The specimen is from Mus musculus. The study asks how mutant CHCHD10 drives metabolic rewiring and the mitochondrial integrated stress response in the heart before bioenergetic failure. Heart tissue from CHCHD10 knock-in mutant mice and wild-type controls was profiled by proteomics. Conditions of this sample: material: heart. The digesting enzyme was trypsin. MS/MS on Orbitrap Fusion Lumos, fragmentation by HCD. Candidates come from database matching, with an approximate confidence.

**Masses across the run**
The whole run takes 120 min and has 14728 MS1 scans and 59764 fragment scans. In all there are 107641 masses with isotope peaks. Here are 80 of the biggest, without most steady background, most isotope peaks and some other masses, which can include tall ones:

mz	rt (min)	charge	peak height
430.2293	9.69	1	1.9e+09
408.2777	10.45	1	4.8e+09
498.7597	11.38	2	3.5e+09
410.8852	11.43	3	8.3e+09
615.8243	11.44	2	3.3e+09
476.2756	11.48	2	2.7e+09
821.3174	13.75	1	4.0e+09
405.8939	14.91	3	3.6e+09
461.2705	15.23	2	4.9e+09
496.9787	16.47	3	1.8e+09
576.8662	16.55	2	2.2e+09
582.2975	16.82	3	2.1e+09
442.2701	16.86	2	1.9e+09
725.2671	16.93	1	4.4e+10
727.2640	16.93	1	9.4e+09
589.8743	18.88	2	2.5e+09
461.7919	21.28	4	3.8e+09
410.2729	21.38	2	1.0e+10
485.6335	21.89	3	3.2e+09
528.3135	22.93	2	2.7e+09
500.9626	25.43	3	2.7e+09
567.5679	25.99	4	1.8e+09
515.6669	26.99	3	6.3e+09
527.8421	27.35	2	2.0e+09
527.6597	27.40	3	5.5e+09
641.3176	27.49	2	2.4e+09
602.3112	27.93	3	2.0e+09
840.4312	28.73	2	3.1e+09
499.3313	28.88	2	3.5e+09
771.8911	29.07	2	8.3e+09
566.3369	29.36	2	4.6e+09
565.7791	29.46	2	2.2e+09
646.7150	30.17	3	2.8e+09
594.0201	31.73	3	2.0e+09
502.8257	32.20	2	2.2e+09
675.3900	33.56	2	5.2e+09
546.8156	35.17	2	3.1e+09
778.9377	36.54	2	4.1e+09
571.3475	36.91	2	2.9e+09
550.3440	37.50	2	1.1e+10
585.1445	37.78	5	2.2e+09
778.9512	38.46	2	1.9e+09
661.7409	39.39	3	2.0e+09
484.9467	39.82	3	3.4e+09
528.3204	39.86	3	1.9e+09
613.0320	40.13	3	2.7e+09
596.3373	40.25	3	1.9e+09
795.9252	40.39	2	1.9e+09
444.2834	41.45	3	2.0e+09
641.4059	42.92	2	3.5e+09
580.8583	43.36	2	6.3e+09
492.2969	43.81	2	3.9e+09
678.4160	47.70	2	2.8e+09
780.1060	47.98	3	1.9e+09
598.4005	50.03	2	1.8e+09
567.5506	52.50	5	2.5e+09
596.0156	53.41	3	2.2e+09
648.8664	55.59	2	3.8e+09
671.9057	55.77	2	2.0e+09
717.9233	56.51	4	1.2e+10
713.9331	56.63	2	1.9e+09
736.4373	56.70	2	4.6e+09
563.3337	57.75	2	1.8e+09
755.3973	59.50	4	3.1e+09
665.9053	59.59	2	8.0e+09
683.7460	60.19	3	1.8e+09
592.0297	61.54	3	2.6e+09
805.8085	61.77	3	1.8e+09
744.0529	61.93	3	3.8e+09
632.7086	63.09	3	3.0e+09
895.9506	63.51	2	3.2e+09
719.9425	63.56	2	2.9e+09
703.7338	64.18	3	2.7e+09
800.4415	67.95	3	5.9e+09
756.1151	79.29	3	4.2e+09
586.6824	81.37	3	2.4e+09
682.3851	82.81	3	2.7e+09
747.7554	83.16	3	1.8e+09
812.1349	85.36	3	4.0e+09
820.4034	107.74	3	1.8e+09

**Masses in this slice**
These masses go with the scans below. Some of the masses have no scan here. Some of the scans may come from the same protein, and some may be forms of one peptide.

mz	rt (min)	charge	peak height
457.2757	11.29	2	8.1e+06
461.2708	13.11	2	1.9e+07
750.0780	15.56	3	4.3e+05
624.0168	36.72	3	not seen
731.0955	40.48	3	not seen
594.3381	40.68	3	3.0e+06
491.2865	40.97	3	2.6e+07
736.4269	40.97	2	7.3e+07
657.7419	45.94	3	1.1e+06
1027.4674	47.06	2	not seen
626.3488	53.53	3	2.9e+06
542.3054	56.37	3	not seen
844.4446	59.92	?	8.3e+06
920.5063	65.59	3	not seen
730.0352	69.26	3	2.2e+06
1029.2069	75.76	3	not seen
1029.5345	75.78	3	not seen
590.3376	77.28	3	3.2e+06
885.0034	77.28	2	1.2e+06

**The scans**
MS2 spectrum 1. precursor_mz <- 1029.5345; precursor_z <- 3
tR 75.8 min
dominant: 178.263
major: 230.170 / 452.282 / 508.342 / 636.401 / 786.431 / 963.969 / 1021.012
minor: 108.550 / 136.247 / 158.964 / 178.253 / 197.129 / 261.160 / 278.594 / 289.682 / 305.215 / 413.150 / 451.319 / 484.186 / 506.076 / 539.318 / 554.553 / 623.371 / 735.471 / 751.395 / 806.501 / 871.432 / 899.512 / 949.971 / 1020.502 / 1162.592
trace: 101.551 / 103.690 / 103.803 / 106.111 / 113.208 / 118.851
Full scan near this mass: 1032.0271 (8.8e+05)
Interpreted peaks: y1 at 451.319, y2 at 508.342, y3 at 623.371, y4 at 786.431, y5 at 899.512, b1 at 452.282, b2 at 539.318, b4 at 751.395, b14++ at 871.432, b16++ at 963.969, b17++ at 1020.502, intact tag at 305.215, b17++ iso1 at 1021.012
Proposed sequence: [TMTpro]-FSPDGNRFATASADGQIFIYDGK[TMTpro] as its M+1 isotope, probability 98%

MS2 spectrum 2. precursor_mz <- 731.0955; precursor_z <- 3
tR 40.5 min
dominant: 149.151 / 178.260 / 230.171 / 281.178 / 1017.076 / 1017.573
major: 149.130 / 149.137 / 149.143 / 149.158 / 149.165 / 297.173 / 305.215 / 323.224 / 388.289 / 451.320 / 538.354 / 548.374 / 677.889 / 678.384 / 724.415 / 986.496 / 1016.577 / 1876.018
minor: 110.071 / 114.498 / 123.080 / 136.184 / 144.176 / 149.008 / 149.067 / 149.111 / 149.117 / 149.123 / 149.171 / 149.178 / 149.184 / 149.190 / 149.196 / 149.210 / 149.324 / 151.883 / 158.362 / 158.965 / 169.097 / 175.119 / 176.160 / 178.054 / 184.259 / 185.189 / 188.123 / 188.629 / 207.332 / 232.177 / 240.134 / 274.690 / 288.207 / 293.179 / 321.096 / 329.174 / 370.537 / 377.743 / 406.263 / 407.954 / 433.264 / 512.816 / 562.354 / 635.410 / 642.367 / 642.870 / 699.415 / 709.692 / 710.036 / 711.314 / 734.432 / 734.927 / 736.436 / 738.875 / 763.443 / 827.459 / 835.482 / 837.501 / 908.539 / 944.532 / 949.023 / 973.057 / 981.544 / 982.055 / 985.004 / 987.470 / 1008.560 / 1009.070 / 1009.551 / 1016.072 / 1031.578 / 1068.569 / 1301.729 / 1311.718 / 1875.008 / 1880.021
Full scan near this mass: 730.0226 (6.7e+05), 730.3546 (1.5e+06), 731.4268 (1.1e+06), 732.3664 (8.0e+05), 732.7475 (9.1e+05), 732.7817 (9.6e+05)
Interpreted peaks: y1 at 451.320, y2 at 538.354, y4 at 724.415, y5 at 837.501, y6 at 908.539, y7 at 1068.569, b1 at 406.263, b4++ at 512.816, b5++ at 562.354, b6++ at 642.367, b7++ at 677.889, b8++ at 734.432, b10++ at 827.459, intact tag at 305.215, b6++ iso1 at 642.870, b7++ iso1 at 678.384
Proposed sequence: [TMTpro]-TGEK[TMTpro]VC[Carbamidomethyl]ALGESK[TMTpro], probability 90%

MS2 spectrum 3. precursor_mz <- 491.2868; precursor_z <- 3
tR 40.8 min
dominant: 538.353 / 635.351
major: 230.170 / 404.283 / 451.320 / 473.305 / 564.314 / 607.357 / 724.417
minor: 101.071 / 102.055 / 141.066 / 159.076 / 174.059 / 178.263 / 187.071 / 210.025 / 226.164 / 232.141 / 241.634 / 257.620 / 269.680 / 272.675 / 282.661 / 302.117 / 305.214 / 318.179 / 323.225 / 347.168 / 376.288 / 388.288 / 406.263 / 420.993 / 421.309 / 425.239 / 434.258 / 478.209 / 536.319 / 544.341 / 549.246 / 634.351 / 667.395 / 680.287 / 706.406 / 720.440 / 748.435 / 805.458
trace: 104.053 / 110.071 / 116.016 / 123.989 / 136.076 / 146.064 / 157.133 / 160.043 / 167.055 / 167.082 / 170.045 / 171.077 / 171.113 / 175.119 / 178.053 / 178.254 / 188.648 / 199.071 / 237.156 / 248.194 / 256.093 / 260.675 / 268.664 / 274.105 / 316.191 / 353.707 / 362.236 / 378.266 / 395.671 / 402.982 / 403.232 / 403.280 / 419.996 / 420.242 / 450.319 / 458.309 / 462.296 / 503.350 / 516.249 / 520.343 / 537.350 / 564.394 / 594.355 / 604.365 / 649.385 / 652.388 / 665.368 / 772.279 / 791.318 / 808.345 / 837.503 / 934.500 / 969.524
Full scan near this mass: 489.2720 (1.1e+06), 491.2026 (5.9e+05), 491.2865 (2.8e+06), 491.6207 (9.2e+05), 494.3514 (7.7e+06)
Against scan 2, the neutral mass is about 719.43 Da lighter. The peaks in common include scan 2's y1, y2, y4 and y5.
Interpreted peaks: y1 at 451.320, y1++ at 226.164, y2 at 538.353, y2++ at 269.680, y3 at 667.395, y4 at 724.417, y5 at 837.503, b1 at 404.283, b2 at 564.314, b3 at 635.351, b4 at 748.435, b5 at 805.458, b6 at 934.500, y2-H2O at 520.343, y2-H2O++ at 260.675, y3-H2O at 649.385, y4-H2O at 706.406, y4-H2O++ at 353.707, a1 at 376.288, a2 at 536.319, a3 at 607.357, a4 at 720.440, internal-GE-CO at 159.076, internal-LG at 171.113, internal-GE at 187.071, internal-GES-H2O at 256.093, internal-GES at 274.105, imm. E at 102.055, intact tag at 305.214
Proposed sequence: [TMTpro]-VC[Carbamidomethyl]ALGESK[TMTpro], probability 99%

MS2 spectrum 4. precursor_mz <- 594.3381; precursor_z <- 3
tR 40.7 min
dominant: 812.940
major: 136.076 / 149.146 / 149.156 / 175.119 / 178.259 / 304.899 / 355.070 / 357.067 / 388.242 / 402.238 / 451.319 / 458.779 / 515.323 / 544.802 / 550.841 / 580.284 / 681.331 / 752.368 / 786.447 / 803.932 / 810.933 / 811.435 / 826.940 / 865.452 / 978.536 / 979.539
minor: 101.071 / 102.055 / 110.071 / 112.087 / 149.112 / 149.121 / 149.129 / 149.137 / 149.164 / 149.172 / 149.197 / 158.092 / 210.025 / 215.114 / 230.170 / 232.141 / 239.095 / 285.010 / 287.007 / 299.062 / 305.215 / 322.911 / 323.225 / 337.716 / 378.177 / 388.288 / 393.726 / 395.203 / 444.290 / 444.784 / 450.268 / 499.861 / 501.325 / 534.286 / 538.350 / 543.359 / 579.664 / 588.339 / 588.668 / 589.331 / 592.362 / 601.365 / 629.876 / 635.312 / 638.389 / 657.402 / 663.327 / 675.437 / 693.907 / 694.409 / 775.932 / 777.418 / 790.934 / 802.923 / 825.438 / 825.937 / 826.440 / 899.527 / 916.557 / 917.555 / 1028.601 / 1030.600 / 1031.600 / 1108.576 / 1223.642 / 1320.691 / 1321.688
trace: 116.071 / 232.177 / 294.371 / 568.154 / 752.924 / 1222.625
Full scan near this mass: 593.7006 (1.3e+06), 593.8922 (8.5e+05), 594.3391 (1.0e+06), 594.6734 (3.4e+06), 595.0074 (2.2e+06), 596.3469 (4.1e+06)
Interpreted peaks: y1 at 175.119, y2 at 232.141, y3 at 395.203, y5 at 580.284, y6 at 681.331, y7 at 752.368, y8 at 865.452, y9 at 978.536, y12 at 1320.691, b3++ at 337.716, b4++ at 402.238, b5 at 916.557, b5++ at 458.779, b6++ at 515.323, b7++ at 550.841, b8++ at 601.365, b9++ at 629.876, b10++ at 693.907, y1-NH3 at 158.092, y2-NH3 at 215.114, y3-NH3 at 378.177, y6-H2O at 663.327, b2-NH3 at 543.359, b3-NH3 at 657.402, b4-NH3 at 786.447, b4-NH3++ at 393.726, b5-NH3 at 899.527, b5-NH3++ at 450.268, b8-H2O++ at 592.362, parent-H2O+++ at 588.339, parent-NH3+++ at 588.668, imm. Q at 101.071, imm. E at 102.055, imm. R-NH3 at 112.087, imm. Y at 136.076, intact tag at 305.215, b10++ iso1 at 694.409, b5 iso1 at 917.555, y9 iso1 at 979.539, y12 iso1 at 1321.688
Proposed sequence: [TMTpro]-RVNELIATGQYGR, probability 99%

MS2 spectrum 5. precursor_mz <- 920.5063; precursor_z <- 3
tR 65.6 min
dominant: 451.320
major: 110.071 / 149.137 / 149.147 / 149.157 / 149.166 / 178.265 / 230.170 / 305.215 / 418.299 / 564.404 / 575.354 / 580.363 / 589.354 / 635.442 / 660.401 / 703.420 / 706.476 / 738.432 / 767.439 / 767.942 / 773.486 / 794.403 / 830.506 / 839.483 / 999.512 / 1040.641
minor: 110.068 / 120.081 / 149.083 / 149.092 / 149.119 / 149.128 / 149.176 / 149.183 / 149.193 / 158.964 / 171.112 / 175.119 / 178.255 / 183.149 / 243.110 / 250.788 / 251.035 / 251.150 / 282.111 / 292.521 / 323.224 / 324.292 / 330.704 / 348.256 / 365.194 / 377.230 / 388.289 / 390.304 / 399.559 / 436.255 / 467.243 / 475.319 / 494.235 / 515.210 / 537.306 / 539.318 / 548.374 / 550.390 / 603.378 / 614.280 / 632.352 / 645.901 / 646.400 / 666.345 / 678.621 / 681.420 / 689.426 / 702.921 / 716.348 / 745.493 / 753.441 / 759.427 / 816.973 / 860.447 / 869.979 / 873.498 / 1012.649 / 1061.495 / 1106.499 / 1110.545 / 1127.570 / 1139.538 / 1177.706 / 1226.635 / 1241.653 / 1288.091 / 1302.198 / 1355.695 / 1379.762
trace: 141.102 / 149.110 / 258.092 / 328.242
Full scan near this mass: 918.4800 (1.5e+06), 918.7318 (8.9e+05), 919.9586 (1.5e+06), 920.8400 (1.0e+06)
Interpreted peaks: y1 at 451.320, y2 at 580.363, y4 at 738.432, y5 at 839.483, y6 at 999.512, y7 at 1127.570, y8 at 1226.635, y9 at 1355.695, y12++ at 860.447, b1 at 418.299, b2 at 475.319, b3 at 603.378, b4 at 660.401, b5 at 773.486, b6 at 830.506, b8 at 1040.641, b9 at 1177.706, b9++ at 589.354, b10++ at 645.901, b11++ at 702.921, b12++ at 767.439, b13++ at 816.973, y7-NH3 at 1110.545, a1 at 390.304, a5 at 745.493, a8 at 1012.649, internal-GI at 171.112, internal-GQG at 243.110, internal-IH at 251.150, internal-HLN at 365.194, internal-HLNE at 494.235, imm. H at 110.071, intact tag at 305.215, b10++ iso1 at 646.400, b11++ iso1 at 703.420, b12++ iso1 at 767.942
Proposed sequence: [TMTpro]-LGQGIGPIHLNEVQC[Carbamidomethyl]TGTEK[TMTpro], probability 99%

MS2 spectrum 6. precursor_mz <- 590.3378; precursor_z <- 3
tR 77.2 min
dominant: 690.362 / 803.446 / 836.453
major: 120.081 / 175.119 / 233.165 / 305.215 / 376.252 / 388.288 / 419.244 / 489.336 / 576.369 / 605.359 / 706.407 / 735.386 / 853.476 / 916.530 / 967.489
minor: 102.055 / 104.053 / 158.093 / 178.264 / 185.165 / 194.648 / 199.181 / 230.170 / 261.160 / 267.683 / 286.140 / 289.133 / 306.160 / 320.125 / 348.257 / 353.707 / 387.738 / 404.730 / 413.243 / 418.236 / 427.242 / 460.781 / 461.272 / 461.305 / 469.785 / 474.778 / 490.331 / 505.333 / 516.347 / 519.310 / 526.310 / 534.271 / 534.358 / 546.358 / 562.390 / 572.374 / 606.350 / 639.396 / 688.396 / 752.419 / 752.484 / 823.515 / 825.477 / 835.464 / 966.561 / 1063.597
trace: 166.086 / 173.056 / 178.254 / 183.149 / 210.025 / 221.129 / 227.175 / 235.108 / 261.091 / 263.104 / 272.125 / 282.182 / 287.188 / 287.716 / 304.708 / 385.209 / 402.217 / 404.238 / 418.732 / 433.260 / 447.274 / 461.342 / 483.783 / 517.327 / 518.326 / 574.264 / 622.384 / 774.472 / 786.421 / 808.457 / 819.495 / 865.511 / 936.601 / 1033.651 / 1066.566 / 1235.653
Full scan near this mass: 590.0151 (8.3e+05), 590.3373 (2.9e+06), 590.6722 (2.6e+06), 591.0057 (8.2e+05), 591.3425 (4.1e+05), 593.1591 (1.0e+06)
Interpreted peaks: y1 at 175.119, y2 at 306.160, y3 at 419.244, y4 at 534.271, y6 at 690.362, y7 at 803.446, y8 at 916.530, y9 at 1063.597, y11 at 1235.653, b2 at 534.358, b2++ at 267.683, b4 at 706.407, b4++ at 353.707, b5 at 853.476, b5++ at 427.242, b6 at 966.561, b6++ at 483.783, y1-NH3 at 158.093, y2-NH3 at 289.133, y3-NH3 at 402.217, y5-NH3 at 574.264, y7-NH3 at 786.421, y12-H2O++ at 825.477, b2-H2O at 516.347, b2-NH3 at 517.327, b3-H2O++ at 287.188, b4-H2O at 688.396, b5-H2O at 835.464, b5-NH3 at 836.453, b5-H2O++ at 418.236, b5-NH3++ at 418.732, b6-H2O++ at 474.778, internal-GD at 173.056, internal-IL-CO at 199.181, internal-IL at 227.175, internal-FI-CO at 233.165, internal-DF-CO at 235.108, internal-FI at 261.160, internal-DF at 263.104, internal-VGD at 272.125, internal-GDL at 286.140, internal-GDF at 320.125, internal-LVGD at 385.209, internal-K[TMTpro]G at 490.331, internal-K[TMTpro]GD at 605.359, imm. M at 104.053, imm. F at 120.081, intact tag at 305.215
Proposed sequence: TK[TMTpro]GDFILVGDLMR, probability 99%

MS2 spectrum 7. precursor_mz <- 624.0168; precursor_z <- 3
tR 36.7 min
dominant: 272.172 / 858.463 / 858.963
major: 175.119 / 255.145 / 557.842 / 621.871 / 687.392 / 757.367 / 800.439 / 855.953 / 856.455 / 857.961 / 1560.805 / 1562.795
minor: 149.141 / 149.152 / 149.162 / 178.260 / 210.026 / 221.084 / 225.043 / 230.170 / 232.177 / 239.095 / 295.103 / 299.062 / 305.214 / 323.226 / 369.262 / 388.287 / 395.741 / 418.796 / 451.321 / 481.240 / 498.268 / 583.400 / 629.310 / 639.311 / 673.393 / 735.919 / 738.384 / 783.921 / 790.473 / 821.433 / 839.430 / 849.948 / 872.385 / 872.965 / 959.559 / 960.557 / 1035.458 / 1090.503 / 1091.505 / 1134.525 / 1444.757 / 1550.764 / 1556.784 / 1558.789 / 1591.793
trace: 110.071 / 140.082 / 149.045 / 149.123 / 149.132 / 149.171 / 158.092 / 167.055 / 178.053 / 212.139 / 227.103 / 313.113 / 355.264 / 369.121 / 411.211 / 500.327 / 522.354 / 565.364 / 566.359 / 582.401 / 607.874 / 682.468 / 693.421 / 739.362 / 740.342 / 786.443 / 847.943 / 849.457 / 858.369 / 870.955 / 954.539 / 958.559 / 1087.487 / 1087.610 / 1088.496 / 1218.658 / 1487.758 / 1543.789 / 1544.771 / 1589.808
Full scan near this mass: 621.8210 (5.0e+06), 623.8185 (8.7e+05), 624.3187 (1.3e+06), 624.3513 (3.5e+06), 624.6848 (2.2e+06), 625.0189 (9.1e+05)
Interpreted peaks: y1 at 451.321, y2 at 565.364, y4 at 693.421, y5 at 790.473, y5++ at 395.741, b3 at 639.311, b4 at 738.384, b5 at 839.430, intact tag at 305.214
Proposed sequence: [TMTpro]-C[Carbamidomethyl]SSVTLQPGANK[TMTpro], probability 90%

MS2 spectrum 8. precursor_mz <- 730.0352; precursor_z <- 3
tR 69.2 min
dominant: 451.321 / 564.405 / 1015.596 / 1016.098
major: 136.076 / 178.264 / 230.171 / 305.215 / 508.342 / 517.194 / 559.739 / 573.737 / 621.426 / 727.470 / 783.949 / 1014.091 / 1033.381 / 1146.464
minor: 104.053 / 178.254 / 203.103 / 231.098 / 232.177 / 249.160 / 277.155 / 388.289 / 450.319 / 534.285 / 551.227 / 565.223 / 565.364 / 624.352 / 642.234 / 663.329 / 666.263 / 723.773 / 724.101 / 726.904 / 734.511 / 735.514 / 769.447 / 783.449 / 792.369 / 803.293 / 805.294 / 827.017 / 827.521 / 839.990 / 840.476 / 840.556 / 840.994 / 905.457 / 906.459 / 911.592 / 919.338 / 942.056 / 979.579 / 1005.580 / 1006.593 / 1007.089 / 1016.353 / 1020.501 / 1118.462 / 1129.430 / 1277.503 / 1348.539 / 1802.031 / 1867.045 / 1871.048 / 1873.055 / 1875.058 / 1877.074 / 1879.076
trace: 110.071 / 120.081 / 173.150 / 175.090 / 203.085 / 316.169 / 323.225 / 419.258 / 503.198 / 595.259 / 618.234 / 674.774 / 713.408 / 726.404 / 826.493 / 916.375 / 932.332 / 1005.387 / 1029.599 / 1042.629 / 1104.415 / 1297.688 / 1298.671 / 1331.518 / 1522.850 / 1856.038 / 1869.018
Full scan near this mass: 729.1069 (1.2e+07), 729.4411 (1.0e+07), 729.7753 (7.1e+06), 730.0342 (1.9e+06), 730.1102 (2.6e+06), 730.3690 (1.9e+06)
Interpreted peaks: y1 at 451.321, y2 at 564.405, y3 at 727.470, y4 at 840.556, y5 at 911.592, y6 at 1042.629, b2 at 231.098, b5 at 642.234, b6 at 805.294, b7 at 919.338, b8 at 1033.381, b8++ at 517.194, b9 at 1146.464, b9++ at 573.737, b10 at 1277.503, b11 at 1348.539, b11++ at 674.774, b8-NH3 at 1016.353, b9-NH3 at 1129.430, b9-NH3++ at 565.223, b11-NH3 at 1331.518, b11-NH3++ at 666.263, a2 at 203.103, a8 at 1005.387, internal-IMA at 316.169, imm. M at 104.053, imm. H at 110.071, imm. Y at 136.076, intact tag at 305.215
Proposed sequence: TEC[Carbamidomethyl]NHYNNIMALYLK[TMTpro], probability 99%

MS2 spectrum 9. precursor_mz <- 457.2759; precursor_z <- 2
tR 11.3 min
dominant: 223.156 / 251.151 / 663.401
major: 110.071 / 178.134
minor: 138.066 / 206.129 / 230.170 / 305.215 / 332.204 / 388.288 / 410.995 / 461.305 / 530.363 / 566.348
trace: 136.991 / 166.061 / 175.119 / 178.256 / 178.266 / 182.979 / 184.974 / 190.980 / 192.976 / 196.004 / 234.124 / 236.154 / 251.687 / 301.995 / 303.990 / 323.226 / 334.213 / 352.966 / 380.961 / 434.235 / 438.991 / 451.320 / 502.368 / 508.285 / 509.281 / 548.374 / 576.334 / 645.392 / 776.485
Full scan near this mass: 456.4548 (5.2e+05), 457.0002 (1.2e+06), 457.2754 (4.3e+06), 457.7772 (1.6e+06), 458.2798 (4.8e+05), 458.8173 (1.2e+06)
Interpreted peaks: none
Proposed sequence: unknown

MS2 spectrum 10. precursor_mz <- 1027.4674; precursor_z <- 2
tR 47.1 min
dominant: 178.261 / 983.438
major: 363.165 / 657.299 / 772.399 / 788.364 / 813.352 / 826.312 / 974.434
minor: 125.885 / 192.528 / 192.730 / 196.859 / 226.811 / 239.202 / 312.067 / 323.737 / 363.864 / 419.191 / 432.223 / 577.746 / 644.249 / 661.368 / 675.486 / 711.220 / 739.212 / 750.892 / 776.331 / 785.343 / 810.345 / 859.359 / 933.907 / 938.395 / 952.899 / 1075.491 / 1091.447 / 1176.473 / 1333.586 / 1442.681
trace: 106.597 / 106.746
Interpreted peaks: none
Proposed sequence: none found

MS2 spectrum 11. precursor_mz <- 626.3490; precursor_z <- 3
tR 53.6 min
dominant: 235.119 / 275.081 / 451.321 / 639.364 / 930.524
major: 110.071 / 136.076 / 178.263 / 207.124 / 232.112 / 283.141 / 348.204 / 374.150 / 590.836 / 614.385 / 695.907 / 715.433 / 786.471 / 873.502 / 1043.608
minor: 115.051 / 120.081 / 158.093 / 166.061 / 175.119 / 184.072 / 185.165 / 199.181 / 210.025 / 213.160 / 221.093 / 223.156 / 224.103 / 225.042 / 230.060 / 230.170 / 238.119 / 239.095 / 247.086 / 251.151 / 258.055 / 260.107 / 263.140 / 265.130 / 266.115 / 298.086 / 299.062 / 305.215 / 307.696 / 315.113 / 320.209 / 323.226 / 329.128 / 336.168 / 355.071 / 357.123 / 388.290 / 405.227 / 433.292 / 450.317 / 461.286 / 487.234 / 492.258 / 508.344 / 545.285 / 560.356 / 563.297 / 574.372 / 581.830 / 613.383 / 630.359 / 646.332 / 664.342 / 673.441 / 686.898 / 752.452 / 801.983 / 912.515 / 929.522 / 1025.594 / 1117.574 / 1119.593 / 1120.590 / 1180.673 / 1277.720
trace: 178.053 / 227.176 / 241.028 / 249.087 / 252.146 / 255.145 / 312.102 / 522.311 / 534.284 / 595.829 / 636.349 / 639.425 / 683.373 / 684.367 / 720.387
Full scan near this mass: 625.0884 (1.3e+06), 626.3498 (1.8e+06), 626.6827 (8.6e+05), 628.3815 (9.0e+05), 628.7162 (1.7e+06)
Interpreted peaks: y1 at 451.321, y2 at 614.385, y2++ at 307.696, y3 at 715.433, y4 at 786.471, y5 at 873.502, y6 at 930.524, y7 at 1043.608, y7++ at 522.311, y8 at 1180.673, y8++ at 590.836, y9 at 1277.720, y9++ at 639.364, y10++ at 695.907, y11++ at 752.452, y12++ at 801.983, b2 at 275.081, b3 at 374.150, b4 at 487.234, y6-H2O at 912.515, y7-H2O at 1025.594, y8-H2O++ at 581.830, y9-H2O++ at 630.359, y10-H2O++ at 686.898, b2-NH3 at 258.055, b3-NH3 at 357.123, a2 at 247.086, internal-VI-CO at 185.165, internal-IL-CO at 199.181, internal-PH-CO at 207.124, internal-VI at 213.160, internal-HI-CO at 223.156, internal-IL at 227.176, internal-C[Carbamidomethyl]V-CO at 232.112, internal-PH at 235.119, internal-HI at 251.151, internal-C[Carbamidomethyl]V at 260.107, internal-LPH at 348.204, internal-PHIG at 405.227, internal-ILPH at 461.286, internal-PHIGS at 492.258, internal-PHIGSA at 563.297, imm. H at 110.071, imm. Y at 136.076, intact tag at 305.215
Proposed sequence: NC[Carbamidomethyl]VILPHIGSATYK[TMTpro], probability 99%

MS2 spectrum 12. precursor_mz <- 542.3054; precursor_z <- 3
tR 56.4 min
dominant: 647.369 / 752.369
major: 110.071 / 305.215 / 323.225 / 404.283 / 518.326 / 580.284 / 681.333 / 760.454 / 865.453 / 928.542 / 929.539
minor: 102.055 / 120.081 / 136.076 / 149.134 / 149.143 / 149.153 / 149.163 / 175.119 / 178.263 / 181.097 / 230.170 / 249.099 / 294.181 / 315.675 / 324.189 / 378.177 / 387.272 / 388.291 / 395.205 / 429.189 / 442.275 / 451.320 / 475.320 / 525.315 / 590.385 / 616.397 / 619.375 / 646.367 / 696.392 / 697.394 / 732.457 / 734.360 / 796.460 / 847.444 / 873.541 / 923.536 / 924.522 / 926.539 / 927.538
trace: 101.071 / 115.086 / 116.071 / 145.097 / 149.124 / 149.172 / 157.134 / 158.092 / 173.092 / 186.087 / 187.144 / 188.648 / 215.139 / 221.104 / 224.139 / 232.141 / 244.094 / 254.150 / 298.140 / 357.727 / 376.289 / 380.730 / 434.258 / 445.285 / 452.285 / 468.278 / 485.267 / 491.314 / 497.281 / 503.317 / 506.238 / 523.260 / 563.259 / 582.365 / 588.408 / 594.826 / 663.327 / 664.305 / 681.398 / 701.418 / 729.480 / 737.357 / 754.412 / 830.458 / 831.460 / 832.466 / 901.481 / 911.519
Compared with scan 4, the neutral mass is about 156.10 Da lighter. The peaks in common include that scan's y1, y2, y3, y5, y6, y7 and y8. Shifted by that mass: scan 4's b5 to 760.454 (b4 here).
Interpreted peaks: y1 at 175.119, y2 at 232.141, y3 at 395.205, y4 at 523.260, y5 at 580.284, y6 at 681.333, y7 at 752.369, y8 at 865.453, b1 at 404.283, b2 at 518.326, b3 at 647.369, b4 at 760.454, b5 at 873.541, y1-NH3 at 158.092, y3-NH3 at 378.177, y4-NH3 at 506.238, y5-NH3 at 563.259, y6-H2O at 663.327, y6-NH3 at 664.305, y7-H2O at 734.360, y8-H2O at 847.444, a1 at 376.289, a3 at 619.375, a4 at 732.457, internal-AT-CO at 145.097, internal-AT at 173.092, internal-GQ at 186.087, internal-NE at 244.094, imm. Q at 101.071, imm. E at 102.055, imm. Y at 136.076, intact tag at 305.215
Proposed sequence: [TMTpro]-VNELIATGQYGR, probability 99%

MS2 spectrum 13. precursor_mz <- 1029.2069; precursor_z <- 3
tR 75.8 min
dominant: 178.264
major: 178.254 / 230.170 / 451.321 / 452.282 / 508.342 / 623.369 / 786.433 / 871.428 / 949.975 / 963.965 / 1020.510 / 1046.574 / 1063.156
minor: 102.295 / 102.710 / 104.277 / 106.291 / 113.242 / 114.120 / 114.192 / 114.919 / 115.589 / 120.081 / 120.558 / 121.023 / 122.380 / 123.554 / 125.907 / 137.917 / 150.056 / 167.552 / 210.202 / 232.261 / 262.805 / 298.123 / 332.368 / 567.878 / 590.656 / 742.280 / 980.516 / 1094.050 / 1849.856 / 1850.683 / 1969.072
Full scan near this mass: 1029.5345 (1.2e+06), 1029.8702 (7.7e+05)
Interpreted peaks: y1 at 451.321, y2 at 508.342, y3 at 623.369, y4 at 786.433, b1 at 452.282, b14++ at 871.428, b16++ at 963.965, b17++ at 1020.510, b18++ at 1094.050, imm. F at 120.081
Proposed sequence: [TMTpro]-FSPDGNRFATASADGQIFIYDGK[TMTpro], probability 90%

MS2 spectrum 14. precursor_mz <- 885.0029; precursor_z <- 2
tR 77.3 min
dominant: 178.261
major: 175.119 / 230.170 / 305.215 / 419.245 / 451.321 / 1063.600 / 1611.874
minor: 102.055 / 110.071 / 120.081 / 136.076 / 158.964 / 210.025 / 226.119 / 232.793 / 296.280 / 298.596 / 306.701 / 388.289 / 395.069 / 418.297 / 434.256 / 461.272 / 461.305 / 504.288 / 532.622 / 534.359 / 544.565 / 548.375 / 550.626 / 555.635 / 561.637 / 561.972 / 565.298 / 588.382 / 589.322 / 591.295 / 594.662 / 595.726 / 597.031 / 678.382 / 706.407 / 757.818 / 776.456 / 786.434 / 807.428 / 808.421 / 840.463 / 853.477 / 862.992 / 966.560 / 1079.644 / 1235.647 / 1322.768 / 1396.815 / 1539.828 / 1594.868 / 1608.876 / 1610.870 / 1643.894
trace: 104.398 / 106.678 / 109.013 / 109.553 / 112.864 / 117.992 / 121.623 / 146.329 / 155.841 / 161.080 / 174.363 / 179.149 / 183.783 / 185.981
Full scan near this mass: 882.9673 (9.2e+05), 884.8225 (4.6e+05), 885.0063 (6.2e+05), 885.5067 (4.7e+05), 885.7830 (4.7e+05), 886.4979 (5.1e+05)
The same neutral mass as scan 6, at another charge and at about the same time. Shared peaks include scan 6's b2, b4, b5, b6, y1, y3, y9 and y11.
Interpreted peaks: y1 at 175.119, y3 at 419.245, y5 at 591.295, y9 at 1063.600, y11 at 1235.647, b2 at 534.359, b4 at 706.407, b5 at 853.477, b6 at 966.560, b7 at 1079.644, imm. F at 120.081, intact tag at 305.215
Proposed sequence: TK[TMTpro]GDFILVGDLMR, probability 99%

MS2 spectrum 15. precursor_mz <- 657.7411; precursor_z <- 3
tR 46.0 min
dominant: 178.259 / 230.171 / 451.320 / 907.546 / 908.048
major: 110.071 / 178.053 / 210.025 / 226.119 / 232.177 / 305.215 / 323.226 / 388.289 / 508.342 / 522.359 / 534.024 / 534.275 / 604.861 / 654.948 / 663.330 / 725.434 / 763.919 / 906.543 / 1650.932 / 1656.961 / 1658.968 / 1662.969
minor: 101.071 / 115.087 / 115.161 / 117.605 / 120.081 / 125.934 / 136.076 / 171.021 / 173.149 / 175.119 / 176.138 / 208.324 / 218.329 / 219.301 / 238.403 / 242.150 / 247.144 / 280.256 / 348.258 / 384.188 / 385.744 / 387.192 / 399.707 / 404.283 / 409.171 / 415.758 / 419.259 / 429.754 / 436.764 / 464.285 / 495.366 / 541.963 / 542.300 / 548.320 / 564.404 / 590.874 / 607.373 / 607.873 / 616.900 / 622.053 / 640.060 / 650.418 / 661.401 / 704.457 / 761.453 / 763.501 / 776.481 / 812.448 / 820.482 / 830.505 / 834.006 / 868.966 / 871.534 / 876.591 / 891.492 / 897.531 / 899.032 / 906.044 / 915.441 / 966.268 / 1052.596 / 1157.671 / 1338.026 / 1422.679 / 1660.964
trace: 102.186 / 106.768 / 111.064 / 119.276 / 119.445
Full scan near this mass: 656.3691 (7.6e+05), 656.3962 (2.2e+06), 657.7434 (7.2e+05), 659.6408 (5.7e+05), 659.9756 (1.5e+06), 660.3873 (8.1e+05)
Interpreted peaks: y1 at 451.320, y2 at 522.359, y3 at 650.418, y4 at 763.501, y5 at 876.591, y6++ at 654.948, b1 at 419.259, b3 at 663.330, b4++ at 548.320, b5++ at 604.861, b6++ at 661.401, b7++ at 725.434, imm. Q at 101.071, intact tag at 305.215
Proposed sequence: [TMTpro]-NEDK[TMTpro]LLQAK[TMTpro], probability 99%

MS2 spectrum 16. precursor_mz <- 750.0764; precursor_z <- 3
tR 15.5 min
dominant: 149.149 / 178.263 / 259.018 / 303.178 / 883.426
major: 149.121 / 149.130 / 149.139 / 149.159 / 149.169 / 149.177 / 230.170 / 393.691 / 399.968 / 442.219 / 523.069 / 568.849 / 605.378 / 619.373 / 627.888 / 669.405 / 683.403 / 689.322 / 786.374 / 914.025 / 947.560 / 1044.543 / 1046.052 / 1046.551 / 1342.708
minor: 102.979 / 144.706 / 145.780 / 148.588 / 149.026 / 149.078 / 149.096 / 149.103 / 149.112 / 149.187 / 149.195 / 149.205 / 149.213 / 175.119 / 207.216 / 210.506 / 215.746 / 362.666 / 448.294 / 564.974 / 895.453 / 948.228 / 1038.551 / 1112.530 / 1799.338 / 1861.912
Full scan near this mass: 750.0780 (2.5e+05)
Interpreted peaks: y1 at 175.119, y3 at 303.178, y7 at 689.322, y8 at 786.374, y8++ at 393.691, y9 at 883.426, y9++ at 442.219, y11 at 1112.530, b3++ at 448.294, b6++ at 568.849, b7++ at 619.373, b8++ at 683.403
Proposed sequence: [TMTpro]-K[TMTpro]ASGPSTQPPPSSDGAR, probability 99%

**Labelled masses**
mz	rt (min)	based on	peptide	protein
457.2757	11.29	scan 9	unlabelled	-
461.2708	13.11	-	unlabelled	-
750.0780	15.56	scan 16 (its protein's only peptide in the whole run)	[TMTpro]-K[TMTpro]ASGPSTQPPPSSDGAR	Plpp7 (rests on one peptide)
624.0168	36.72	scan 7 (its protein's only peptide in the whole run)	[TMTpro]-C[Carbamidomethyl]SSVTLQPGANK[TMTpro]	Trappc10 (rests on one peptide)
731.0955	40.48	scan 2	[TMTpro]-TGEK[TMTpro]VC[Carbamidomethyl]ALGESK[TMTpro]	Wdr1
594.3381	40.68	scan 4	[TMTpro]-RVNELIATGQYGR	Mrpl21
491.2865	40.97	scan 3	[TMTpro]-VC[Carbamidomethyl]ALGESK[TMTpro]	Wdr1
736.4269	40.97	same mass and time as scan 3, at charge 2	[TMTpro]-VC[Carbamidomethyl]ALGESK[TMTpro]	Wdr1
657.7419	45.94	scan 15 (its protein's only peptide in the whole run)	[TMTpro]-NEDK[TMTpro]LLQAK[TMTpro]	Kdsr (rests on one peptide)
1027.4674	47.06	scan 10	unlabelled	-
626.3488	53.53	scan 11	NC[Carbamidomethyl]VILPHIGSATYK[TMTpro]	Grhpr
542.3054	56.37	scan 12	[TMTpro]-VNELIATGQYGR	Mrpl21
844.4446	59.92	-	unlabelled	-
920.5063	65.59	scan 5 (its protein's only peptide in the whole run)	[TMTpro]-LGQGIGPIHLNEVQC[Carbamidomethyl]TGTEK[TMTpro]	Loxl2 (rests on one peptide)
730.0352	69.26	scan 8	TEC[Carbamidomethyl]NHYNNIMALYLK[TMTpro]	Ddb1
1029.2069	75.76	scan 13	[TMTpro]-FSPDGNRFATASADGQIFIYDGK[TMTpro]	Wdr1
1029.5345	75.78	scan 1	[TMTpro]-FSPDGNRFATASADGQIFIYDGK[TMTpro] as its M+1 isotope	Wdr1
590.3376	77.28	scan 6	TK[TMTpro]GDFILVGDLMR	Ddb1
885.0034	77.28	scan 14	TK[TMTpro]GDFILVGDLMR	Ddb1

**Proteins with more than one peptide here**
- Scans 1, 2, 3 and 13: 3 peptides of WD repeat-containing protein 1 (Wdr1, O88342). These scans cover residues 197-231 of its 606 residues.
- Scans 4 and 12: 2 peptides of Large ribosomal subunit protein bL21m (Mrpl21, Q9D1N9). These scans cover residues 86-98 of its 209 residues.
- Scans 6, 8 and 14: 2 peptides of DNA damage-binding protein 1 (Ddb1, Q3U1J4). These scans cover residues 901-928 of its 1140 residues.